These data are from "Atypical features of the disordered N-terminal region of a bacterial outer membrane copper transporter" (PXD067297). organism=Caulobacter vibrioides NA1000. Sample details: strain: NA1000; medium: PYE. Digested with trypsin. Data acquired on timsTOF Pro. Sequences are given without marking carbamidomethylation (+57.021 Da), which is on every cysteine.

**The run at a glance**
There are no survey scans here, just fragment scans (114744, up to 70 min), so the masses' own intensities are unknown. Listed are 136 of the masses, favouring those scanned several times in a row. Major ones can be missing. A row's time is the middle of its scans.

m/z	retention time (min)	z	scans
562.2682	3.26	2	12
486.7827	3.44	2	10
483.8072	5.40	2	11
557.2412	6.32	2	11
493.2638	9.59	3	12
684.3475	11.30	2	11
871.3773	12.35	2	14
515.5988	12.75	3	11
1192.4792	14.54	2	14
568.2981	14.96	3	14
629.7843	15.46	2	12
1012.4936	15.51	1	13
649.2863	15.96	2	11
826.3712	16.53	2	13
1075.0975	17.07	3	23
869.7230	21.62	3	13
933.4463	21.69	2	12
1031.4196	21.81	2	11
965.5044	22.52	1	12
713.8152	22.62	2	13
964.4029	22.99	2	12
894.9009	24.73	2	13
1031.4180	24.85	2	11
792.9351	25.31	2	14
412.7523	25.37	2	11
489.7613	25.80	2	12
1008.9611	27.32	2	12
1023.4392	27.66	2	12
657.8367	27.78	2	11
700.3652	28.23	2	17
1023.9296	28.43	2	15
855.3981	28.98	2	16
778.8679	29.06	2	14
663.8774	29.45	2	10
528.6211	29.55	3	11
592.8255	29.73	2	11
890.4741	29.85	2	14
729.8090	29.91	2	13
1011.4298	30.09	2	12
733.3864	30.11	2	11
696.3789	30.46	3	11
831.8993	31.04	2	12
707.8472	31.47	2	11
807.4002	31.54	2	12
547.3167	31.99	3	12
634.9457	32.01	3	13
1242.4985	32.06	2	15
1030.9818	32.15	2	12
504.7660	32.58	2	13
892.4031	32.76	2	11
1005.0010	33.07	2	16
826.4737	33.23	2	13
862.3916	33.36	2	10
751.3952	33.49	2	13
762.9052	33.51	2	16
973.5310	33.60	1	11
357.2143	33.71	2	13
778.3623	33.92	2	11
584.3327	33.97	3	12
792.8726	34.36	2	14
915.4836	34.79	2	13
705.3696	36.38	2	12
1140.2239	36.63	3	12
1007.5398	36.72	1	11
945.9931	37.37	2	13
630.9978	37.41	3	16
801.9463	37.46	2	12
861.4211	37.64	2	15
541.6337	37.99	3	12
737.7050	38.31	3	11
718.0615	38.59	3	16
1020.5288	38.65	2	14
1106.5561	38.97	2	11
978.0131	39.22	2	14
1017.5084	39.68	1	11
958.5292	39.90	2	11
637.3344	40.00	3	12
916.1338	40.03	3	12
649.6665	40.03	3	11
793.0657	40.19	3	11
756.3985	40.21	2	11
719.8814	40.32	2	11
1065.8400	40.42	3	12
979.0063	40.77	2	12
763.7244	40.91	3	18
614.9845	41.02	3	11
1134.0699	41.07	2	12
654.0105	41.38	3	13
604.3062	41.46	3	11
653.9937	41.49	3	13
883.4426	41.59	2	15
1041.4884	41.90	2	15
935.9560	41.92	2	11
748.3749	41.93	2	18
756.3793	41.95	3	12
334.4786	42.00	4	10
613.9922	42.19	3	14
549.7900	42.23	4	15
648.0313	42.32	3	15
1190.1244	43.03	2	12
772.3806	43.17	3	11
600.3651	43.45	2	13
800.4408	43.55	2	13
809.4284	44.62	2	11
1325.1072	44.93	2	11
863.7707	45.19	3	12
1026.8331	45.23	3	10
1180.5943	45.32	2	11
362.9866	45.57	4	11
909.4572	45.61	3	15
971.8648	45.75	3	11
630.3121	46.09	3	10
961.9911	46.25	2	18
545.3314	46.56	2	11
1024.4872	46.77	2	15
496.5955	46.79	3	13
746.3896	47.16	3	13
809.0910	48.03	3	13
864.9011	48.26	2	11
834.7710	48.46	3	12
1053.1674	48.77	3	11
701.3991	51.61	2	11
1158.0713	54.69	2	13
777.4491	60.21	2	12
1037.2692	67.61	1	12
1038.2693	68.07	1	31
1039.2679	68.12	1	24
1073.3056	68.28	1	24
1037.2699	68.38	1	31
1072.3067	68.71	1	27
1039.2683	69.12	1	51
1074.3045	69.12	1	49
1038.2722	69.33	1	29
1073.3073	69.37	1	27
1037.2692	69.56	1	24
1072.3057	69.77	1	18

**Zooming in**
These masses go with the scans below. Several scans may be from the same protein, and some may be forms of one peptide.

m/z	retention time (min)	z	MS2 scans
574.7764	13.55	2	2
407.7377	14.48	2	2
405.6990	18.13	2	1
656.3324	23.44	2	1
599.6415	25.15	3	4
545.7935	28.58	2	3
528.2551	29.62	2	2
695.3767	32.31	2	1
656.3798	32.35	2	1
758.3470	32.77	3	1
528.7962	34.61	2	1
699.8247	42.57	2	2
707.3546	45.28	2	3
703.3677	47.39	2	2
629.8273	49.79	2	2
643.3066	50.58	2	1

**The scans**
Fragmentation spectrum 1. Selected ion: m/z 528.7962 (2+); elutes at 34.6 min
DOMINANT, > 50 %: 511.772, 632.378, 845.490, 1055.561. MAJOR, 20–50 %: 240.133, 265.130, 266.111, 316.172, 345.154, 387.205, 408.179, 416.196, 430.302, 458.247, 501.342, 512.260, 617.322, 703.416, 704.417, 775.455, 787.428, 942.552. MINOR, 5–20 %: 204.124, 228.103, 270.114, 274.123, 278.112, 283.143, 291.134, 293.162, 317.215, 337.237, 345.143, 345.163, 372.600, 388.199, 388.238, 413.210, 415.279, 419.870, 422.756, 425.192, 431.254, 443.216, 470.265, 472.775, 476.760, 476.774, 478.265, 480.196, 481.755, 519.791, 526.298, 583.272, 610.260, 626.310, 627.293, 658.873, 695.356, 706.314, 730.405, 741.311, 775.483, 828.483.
Assignment: NPAAAMALIGK
Chance of being right: 99%
Close rivals: n/a
Source protein: DUF72 domain-containing protein (CCNA_03207, A0A0H3CBQ6)
Peak assignments: 240.133 is PAA internal, 265.130 is b3-H2O, 266.111 is b3-NH3, 274.123 is AAM internal, 283.143 is b3, 316.172 is MAL internal, 317.215 is y3, 387.205 is AMAL internal, 430.302 is y4, 501.342 is y5, 519.791 is parent-H2O++, 610.260 is b7-NH3, 627.293 is b7, 632.378 is y6, 703.416 is y7, 845.490 is y9, 942.552 is y10

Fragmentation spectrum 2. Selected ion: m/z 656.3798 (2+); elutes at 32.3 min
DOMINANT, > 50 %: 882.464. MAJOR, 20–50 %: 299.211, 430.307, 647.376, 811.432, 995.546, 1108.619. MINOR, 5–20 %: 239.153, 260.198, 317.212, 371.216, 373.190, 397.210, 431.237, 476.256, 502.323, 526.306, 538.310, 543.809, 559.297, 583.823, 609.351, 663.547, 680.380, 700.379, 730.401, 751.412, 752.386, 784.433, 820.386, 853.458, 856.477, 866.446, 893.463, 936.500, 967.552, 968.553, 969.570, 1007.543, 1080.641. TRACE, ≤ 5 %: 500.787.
Relative to scan 1, the neutral mass is about 255.17 Da heavier. Recurring here: that scan's y4. Shifted by that mass: scan 1's b3 to 538.310 (b5 here), b7 to 882.464 (b9 here).
Assignment: VRNPAAAMALIGK
Chance of being right: 99%
Close rivals: n/a
Source protein: DUF72 domain-containing protein (CCNA_03207, A0A0H3CBQ6)
Peak assignments: 239.153 is b2-NH3, 397.210 is b8-H2O++, 430.307 is y4, 538.310 is b5, 609.351 is b6, 647.376 is parent-H2O++, 680.380 is b7, 811.432 is b8, 882.464 is b9, 967.552 is a10, 995.546 is b10, 1080.641 is a11, 1108.619 is b11

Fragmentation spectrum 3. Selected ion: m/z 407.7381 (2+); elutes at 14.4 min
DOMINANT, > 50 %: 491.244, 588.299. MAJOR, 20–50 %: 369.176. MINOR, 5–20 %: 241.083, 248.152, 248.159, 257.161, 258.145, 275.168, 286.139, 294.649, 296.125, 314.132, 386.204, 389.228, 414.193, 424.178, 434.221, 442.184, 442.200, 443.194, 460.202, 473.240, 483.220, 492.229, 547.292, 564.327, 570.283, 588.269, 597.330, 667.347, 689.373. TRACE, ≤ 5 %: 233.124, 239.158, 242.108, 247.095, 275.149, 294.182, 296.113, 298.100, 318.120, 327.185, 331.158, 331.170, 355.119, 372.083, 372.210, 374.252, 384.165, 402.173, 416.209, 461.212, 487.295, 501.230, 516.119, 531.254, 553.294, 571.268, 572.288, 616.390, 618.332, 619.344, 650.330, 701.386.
Assignment: LLPSEQK
Chance of being right: 98%
Close rivals: n/a
Source protein: DUF72 domain-containing protein (CCNA_03207, A0A0H3CBQ6)
Peak assignments: 257.161 is y2-H2O, 258.145 is y2-NH3, 275.168 is y2, 286.139 is y5-NH3++, 294.649 is y5++, 296.125 is PSE-H2O internal, 314.132 is PSE internal, 386.204 is y3-H2O, 473.240 is y4-H2O, 491.244 is y4, 570.283 is y5-H2O, 571.268 is y5-NH3, 588.299 is y5, 701.386 is y6

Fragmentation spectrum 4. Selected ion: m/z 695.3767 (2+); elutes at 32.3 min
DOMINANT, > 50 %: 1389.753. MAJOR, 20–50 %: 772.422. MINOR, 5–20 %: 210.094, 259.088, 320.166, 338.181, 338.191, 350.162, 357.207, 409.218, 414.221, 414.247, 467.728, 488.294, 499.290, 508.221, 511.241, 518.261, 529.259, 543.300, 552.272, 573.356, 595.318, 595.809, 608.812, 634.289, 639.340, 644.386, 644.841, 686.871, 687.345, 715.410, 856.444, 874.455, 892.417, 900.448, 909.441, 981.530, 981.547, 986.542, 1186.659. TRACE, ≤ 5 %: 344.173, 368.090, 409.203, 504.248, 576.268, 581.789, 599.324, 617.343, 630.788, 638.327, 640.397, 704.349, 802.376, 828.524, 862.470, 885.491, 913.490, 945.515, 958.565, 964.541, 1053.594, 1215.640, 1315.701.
Assignment: SLHAPDELLPAAR
Chance of being right: 65%
Close rivals: n/a
Source protein: Enoyl-CoA hydratase (CCNA_00996, A0A0H3C8D1), if the peptide is right
Peak assignments: 320.166 is b3-H2O, 338.181 is b3, 409.218 is b4, 414.247 is y4, 595.318 is y11++, 599.324 is b12-H2O++, 686.871 is parent-NH3++, 981.530 is y9, 1215.640 is b12, 1389.753 is parent

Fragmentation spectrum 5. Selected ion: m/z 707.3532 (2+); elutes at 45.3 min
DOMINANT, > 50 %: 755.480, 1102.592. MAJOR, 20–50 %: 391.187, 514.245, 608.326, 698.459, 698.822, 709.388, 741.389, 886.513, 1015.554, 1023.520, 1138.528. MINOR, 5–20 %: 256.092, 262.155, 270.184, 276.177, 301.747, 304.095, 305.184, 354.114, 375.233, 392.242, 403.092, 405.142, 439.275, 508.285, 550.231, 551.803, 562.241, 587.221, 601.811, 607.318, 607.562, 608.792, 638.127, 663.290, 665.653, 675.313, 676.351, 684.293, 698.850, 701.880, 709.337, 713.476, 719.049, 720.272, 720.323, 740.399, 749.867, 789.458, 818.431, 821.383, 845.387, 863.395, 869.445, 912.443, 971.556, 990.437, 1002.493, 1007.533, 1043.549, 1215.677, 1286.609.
Assignment: KFDPADFEGFLK
Chance of being right: 90%
Close rivals: n/a
Source protein: DUF72 domain-containing protein (CCNA_03207, A0A0H3CBQ6)
Peak assignments: 698.850 is parent-NH3++, 740.399 is y6, 821.383 is b7, 990.437 is b9-NH3, 1023.520 is y9, 1138.528 is y10

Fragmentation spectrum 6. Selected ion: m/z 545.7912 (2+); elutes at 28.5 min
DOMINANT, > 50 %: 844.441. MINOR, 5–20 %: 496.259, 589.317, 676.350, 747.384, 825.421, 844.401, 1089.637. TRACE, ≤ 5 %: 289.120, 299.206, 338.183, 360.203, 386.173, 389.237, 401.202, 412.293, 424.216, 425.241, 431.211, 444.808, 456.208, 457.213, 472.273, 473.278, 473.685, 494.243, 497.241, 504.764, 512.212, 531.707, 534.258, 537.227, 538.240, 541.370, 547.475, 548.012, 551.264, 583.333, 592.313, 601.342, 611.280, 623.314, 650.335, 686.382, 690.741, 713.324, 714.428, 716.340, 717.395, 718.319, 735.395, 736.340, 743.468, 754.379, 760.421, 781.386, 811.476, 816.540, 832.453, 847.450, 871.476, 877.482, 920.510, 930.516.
Assignment: VFPASEALEK
Chance of being right: 99%
Close rivals: n/a
Source protein: Enoyl-CoA hydratase (CCNA_00996, A0A0H3C8D1)
Peak assignments: 389.237 is y3, 401.202 is SEAL internal, 456.208 is PASEA internal, 496.259 is y9++, 589.317 is y5, 676.350 is y6, 747.384 is y7, 844.441 is y8

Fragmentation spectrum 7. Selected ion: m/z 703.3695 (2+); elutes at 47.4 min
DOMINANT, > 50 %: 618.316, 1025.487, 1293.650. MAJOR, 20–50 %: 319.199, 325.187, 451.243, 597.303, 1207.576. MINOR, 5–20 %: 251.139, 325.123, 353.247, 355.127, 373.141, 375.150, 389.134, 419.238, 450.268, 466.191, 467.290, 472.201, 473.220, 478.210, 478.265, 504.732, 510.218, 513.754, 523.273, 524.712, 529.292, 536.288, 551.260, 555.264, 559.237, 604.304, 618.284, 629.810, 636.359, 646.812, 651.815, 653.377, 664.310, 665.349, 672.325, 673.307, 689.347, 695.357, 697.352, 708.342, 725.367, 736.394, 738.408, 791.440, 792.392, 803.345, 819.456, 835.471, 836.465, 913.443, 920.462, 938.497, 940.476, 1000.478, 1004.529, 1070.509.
Assignment: LGPINWQFMATK
Chance of being right: 90%
Close rivals: n/a
Source protein: DUF72 domain-containing protein (CCNA_03207, A0A0H3CBQ6)
Peak assignments: 319.199 is y3, 325.187 is PIN internal, 478.210 is QFMA internal, 478.265 is b5-NH3, 504.732 is y8-NH3++, 597.303 is y5, 618.316 is y10++, 708.342 is y6-NH3, 725.367 is y6, 792.392 is b7-NH3, 938.497 is b8-H2O, 1025.487 is y8, 1070.509 is b9-NH3

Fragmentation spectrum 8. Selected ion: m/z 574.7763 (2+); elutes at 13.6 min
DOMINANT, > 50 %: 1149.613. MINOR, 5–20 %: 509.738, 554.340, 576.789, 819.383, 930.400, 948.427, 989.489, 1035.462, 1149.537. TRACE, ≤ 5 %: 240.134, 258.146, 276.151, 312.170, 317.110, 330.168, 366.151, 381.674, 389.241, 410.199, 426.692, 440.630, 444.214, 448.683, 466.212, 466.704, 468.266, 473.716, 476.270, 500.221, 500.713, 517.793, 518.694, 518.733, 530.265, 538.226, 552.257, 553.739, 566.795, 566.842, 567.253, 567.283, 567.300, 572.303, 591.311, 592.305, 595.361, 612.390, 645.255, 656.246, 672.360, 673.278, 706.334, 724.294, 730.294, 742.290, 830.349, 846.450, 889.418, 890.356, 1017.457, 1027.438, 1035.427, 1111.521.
Assignment: LSENNDSLEK
Chance of being right: 99%
Close rivals: n/a
Source protein: DUF72 domain-containing protein (CCNA_03207, A0A0H3CBQ6)
Peak assignments: 258.146 is y2-H2O, 276.151 is y2, 317.110 is NDS internal, 330.168 is b3, 389.241 is y3, 410.199 is y7++, 444.214 is b4, 466.212 is y8-NH3++, 476.270 is y4, 656.246 is b6-NH3, 673.278 is b6, 742.290 is b7-H2O, 819.383 is y7, 930.400 is y8-H2O, 948.427 is y8, 1017.457 is y9-H2O, 1035.462 is y9

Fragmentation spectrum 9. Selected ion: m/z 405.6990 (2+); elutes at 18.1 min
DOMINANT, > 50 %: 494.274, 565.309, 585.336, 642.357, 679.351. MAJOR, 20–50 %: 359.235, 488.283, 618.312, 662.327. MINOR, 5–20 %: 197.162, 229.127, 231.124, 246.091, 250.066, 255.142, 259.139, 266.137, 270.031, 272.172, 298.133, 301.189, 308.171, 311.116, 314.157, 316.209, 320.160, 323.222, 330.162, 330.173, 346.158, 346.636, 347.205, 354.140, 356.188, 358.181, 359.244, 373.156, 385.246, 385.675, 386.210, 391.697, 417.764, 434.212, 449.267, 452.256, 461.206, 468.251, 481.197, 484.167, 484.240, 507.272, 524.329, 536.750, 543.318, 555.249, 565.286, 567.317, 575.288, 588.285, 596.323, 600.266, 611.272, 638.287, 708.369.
Assignment: MNAFTAR
Chance of being right: 95%
Close rivals: n/a
Source protein: Enoyl-CoA hydratase (CCNA_00996, A0A0H3C8D1)
Peak assignments: 229.127 is y2-NH3, 246.091 is b2, 320.160 is AFT internal, 330.173 is y3-NH3, 347.205 is y3, 494.274 is y4, 565.309 is y5, 662.327 is y6-NH3, 679.351 is y6

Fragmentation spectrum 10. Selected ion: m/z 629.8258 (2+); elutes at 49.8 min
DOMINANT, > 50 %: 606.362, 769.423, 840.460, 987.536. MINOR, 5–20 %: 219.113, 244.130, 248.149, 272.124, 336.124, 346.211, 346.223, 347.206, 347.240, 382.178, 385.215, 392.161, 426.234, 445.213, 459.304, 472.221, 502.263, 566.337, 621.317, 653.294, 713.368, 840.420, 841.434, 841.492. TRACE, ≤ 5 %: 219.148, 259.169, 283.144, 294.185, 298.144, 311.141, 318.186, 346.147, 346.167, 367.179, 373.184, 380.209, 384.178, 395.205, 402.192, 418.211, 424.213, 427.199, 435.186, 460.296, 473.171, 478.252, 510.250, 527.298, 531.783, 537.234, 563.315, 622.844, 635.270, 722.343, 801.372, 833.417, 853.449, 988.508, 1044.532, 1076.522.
Assignment: GDVFAYFIAGAK
Chance of being right: 90%
Close rivals: n/a
Source protein: DUF72 domain-containing protein (CCNA_03207, A0A0H3CBQ6)
Peak assignments: 219.113 is FA internal, 244.130 is a3, 272.124 is b3, 283.144 is YF-CO internal, 311.141 is YF internal, 346.211 is y4, 382.178 is FAY internal, 385.215 is y7++, 472.221 is b5-H2O, 606.362 is y6, 621.317 is parent-NH3++, 653.294 is b6, 769.423 is y7, 840.460 is y8, 987.536 is y9

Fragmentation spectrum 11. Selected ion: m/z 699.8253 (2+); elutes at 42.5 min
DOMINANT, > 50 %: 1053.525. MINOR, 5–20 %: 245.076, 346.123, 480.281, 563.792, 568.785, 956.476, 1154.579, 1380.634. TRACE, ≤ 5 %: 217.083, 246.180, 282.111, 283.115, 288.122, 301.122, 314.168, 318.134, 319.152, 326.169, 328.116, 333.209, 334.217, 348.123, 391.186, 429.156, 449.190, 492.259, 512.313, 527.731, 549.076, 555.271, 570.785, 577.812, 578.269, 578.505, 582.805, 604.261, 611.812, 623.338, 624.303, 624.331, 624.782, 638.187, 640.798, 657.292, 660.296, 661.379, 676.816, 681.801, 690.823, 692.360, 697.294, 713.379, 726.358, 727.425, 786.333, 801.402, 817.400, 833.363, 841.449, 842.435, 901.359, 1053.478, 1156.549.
Assignment: DETPDDFVFSVK
Chance of being right: 99%
Close rivals: n/a
Source protein: DUF72 domain-containing protein (CCNA_03207, A0A0H3CBQ6)
Peak assignments: 217.083 is a2, 245.076 is b2, 246.180 is y2, 318.134 is a3, 328.116 is b3-H2O, 333.209 is y3, 346.123 is b3, 480.281 is y4, 568.785 is y10-H2O++, 690.823 is parent-H2O++, 841.449 is y7, 901.359 is b8-H2O, 956.476 is y8, 1053.525 is y9, 1154.579 is y10

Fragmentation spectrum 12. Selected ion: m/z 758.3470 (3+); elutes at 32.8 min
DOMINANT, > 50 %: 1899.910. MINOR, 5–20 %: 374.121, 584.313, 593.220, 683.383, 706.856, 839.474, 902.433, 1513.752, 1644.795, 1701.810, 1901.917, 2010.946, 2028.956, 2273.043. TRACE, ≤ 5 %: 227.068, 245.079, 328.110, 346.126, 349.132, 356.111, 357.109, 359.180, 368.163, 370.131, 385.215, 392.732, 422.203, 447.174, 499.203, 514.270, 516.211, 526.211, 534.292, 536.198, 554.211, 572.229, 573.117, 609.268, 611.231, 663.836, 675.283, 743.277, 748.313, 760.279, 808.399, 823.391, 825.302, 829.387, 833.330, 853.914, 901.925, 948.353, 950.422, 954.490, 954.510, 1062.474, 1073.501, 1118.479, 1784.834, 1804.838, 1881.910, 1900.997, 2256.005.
Assignment: EDEPTGMTSEELDGVVAQTHK
Chance of being right: 99%
Close rivals: n/a
Source protein: DUF72 domain-containing protein (CCNA_03207, A0A0H3CBQ6)
Peak assignments: 227.068 is b2-H2O, 245.079 is b2, 346.126 is a3, 356.111 is b3-H2O, 374.121 is b3, 385.215 is y3, 447.174 is TSEE internal, 534.292 is y10++, 554.211 is b5-H2O, 572.229 is b5, 584.313 is y5, 611.231 is b6-H2O, 683.383 is y6, 706.856 is y13++, 760.279 is b7, 839.474 is y8, 901.925 is y17++, 902.433 is y17++ 13C, 948.353 is b9, 954.510 is y9, 1513.752 is y14, 1644.795 is y15, 1701.810 is y16, 1784.834 is y17-H2O, 1881.910 is y18-H2O, 1899.910 is y18, 2010.946 is y19-H2O, 2028.956 is y19

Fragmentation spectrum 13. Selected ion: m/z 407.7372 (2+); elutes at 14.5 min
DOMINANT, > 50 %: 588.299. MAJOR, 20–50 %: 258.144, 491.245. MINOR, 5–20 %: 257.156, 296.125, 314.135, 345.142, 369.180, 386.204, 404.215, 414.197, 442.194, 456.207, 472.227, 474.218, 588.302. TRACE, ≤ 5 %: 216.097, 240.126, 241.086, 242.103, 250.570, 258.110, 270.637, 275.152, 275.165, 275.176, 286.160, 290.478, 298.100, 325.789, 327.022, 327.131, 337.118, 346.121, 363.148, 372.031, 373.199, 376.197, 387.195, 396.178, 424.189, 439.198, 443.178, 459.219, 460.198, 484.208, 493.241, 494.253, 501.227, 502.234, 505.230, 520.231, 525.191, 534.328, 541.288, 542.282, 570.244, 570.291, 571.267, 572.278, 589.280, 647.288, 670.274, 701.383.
Same precursor as scan 3 and at about the same time. The peaks in common include scan 3's y4, y5 and y6.
Assignment: LLPSEQK
Chance of being right: 99%
Close rivals: n/a
Source protein: DUF72 domain-containing protein (CCNA_03207, A0A0H3CBQ6)
Peak assignments: 258.110 is EQ internal, 258.144 is y2-NH3, 296.125 is PSE-H2O internal, 314.135 is PSE internal, 327.131 is SEQ-H2O internal, 345.142 is SEQ internal, 386.204 is y3-H2O, 404.215 is y3, 442.194 is PSEQ internal, 474.218 is y4-NH3, 491.245 is y4, 570.291 is y5-H2O, 571.267 is y5-NH3, 588.299 is y5, 701.383 is y6

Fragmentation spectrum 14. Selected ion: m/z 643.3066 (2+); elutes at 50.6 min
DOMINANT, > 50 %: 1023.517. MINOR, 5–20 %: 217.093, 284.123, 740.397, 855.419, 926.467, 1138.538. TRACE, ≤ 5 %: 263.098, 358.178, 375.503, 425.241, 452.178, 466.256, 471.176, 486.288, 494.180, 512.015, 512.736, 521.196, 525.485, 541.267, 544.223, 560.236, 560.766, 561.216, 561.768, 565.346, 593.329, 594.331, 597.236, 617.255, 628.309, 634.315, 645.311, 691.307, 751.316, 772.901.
Compared with scan 5, this peptide measures about 128.09 Da lighter. Shared peaks include that scan's y6, y9 and y10.
Assignment: FDPADFEGFLK
Chance of being right: 99%
Close rivals: n/a
Source protein: DUF72 domain-containing protein (CCNA_03207, A0A0H3CBQ6)
Peak assignments: 263.098 is b2, 284.123 is DPA internal, 560.236 is PADFE internal, 560.766 is y10-H2O++, 593.329 is y5, 617.255 is PADFEG internal, 634.315 is parent-H2O++, 740.397 is y6, 855.419 is y7, 926.467 is y8, 1023.517 is y9, 1138.538 is y10

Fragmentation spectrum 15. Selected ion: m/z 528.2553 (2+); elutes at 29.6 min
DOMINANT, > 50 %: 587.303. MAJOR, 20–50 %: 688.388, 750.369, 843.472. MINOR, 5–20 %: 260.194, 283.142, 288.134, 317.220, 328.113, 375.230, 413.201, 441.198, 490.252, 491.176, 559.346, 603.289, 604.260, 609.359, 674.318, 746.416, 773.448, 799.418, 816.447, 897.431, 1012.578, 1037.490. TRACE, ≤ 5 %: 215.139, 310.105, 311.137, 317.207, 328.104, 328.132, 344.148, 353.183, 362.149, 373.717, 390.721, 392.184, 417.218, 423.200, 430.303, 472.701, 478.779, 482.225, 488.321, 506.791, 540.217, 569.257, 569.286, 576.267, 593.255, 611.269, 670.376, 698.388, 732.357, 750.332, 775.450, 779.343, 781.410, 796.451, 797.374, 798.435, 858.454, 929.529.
Assignment: GTFYPDDLK
Chance of being right: 99%
Close rivals: n/a
Source protein: DUF72 domain-containing protein (CCNA_03207, A0A0H3CBQ6)
Peak assignments: 260.194 is y2, 283.142 is FY-CO internal, 288.134 is b3-H2O, 311.137 is FY internal, 328.113 is PDD internal, 344.148 is DDL internal, 375.230 is y3, 441.198 is PDDL internal, 490.252 is y4, 491.176 is YPDD internal, 569.286 is y5-H2O, 587.303 is y5, 732.357 is y6-H2O, 750.369 is y6, 897.431 is y7
Probable co-eluting peptide: LRELEGVLAGEGQGR (3+, m/z 528.62): 417.218 is y4, 603.289 is y6, 674.318 is y7, 698.388 is b6

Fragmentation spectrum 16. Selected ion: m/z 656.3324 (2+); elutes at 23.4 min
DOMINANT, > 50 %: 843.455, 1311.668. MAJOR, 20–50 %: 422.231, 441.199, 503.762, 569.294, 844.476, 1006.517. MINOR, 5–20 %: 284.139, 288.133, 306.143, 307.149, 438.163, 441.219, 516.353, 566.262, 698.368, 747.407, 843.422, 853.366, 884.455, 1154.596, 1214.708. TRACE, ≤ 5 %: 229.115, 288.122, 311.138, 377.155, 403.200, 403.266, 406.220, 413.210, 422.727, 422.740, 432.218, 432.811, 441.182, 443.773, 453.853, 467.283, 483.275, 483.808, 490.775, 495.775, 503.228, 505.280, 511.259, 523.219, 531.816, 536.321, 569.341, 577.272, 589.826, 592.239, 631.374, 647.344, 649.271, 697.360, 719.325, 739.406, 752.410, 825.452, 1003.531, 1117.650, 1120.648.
Compared with scan 15, this peptide measures about 256.15 Da heavier. Shifted by that mass: that scan's y2 to 516.353 (y4 here), y3 to 631.374 (y5 here), y5 to 843.455 (y7 here), y6 to 1006.517 (y8 here).
Assignment: GTFYPDDLKQK
Chance of being right: 99%
Close rivals: n/a
Source protein: DUF72 domain-containing protein (CCNA_03207, A0A0H3CBQ6)
Peak assignments: 229.115 is DL internal, 288.133 is b3-H2O, 306.143 is b3, 311.138 is FY internal, 403.266 is y3, 422.231 is y7++, 441.199 is PDDL internal, 503.762 is y8++, 516.353 is y4, 523.219 is FYPD internal, 566.262 is b5, 569.294 is PDDLK internal, 631.374 is y5, 825.452 is y7-H2O, 843.455 is y7, 1006.517 is y8

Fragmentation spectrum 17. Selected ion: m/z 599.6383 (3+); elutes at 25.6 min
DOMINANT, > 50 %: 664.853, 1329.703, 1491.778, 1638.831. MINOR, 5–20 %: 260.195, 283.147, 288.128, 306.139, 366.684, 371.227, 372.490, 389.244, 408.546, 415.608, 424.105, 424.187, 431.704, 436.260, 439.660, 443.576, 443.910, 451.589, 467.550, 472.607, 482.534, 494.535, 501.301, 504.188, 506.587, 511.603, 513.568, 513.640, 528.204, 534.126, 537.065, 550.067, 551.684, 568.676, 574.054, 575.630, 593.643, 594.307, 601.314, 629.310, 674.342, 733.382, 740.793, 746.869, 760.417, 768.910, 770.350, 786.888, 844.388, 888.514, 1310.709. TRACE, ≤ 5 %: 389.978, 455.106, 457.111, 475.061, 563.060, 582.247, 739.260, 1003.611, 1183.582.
Relative to scan 16, this peptide measures about 485.24 Da heavier. The peaks in common include that scan's b3. Shifted by that mass, divided by the ion's charge: scan 16's y3 to 888.514 (y7 here), y7++ to 664.853 (y11++ here), y8 to 1491.778 (y12 here).
Assignment: GTFYPDDLKQKDELK
Chance of being right: 99%
Close rivals: n/a
Source protein: DUF72 domain-containing protein (CCNA_03207, A0A0H3CBQ6)
Peak assignments: 260.195 is y2, 306.139 is b3, 371.227 is y3-H2O, 389.244 is y3, 501.301 is y8++, 593.643 is parent-H2O+++, 664.853 is y11++, 760.417 is y6, 888.514 is y7, 1310.709 is y11-H2O, 1491.778 is y12, 1638.831 is y13

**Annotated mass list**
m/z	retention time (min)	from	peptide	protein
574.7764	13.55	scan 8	LSENNDSLEK	DUF72 domain-containing protein (A0A0H3CBQ6)
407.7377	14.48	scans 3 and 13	LLPSEQK	DUF72 domain-containing protein (A0A0H3CBQ6)
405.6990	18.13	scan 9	MNAFTAR	Enoyl-CoA hydratase (A0A0H3C8D1)
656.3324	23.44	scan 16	GTFYPDDLKQK	DUF72 domain-containing protein (A0A0H3CBQ6)
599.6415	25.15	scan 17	GTFYPDDLKQKDELK	DUF72 domain-containing protein (A0A0H3CBQ6)
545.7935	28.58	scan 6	VFPASEALEK	Enoyl-CoA hydratase (A0A0H3C8D1)
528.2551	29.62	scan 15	GTFYPDDLK	DUF72 domain-containing protein (A0A0H3CBQ6)
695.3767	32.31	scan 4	SLHAPDELLPAAR (uncertain)	Enoyl-CoA hydratase (A0A0H3C8D1), if the peptide is right
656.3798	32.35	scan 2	VRNPAAAMALIGK	DUF72 domain-containing protein (A0A0H3CBQ6)
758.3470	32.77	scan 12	EDEPTGMTSEELDGVVAQTHK	DUF72 domain-containing protein (A0A0H3CBQ6)
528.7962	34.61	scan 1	NPAAAMALIGK	DUF72 domain-containing protein (A0A0H3CBQ6)
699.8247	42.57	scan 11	DETPDDFVFSVK	DUF72 domain-containing protein (A0A0H3CBQ6)
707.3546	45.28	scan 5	KFDPADFEGFLK	DUF72 domain-containing protein (A0A0H3CBQ6)
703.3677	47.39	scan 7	LGPINWQFMATK	DUF72 domain-containing protein (A0A0H3CBQ6)
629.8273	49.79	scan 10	GDVFAYFIAGAK	DUF72 domain-containing protein (A0A0H3CBQ6)
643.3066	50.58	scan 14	FDPADFEGFLK	DUF72 domain-containing protein (A0A0H3CBQ6)

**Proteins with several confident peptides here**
- Scans 1, 2, 3, 5, 7, 8, 10, 11, 12, 13, 14, 15, 16 and 17: 13 peptides of DUF72 domain-containing protein (CCNA_03207, A0A0H3CBQ6). These scans cover residues 44-58, 87-98, 109-118, 131-161, 223-243 and 248-272 of its 275 residues.
- Scans 6 and 9: 2 peptides of Enoyl-CoA hydratase (CCNA_00996, A0A0H3C8D1). These scans cover residues 28-34 and 181-190 of its 294 residues. Scan 4 may belong here too.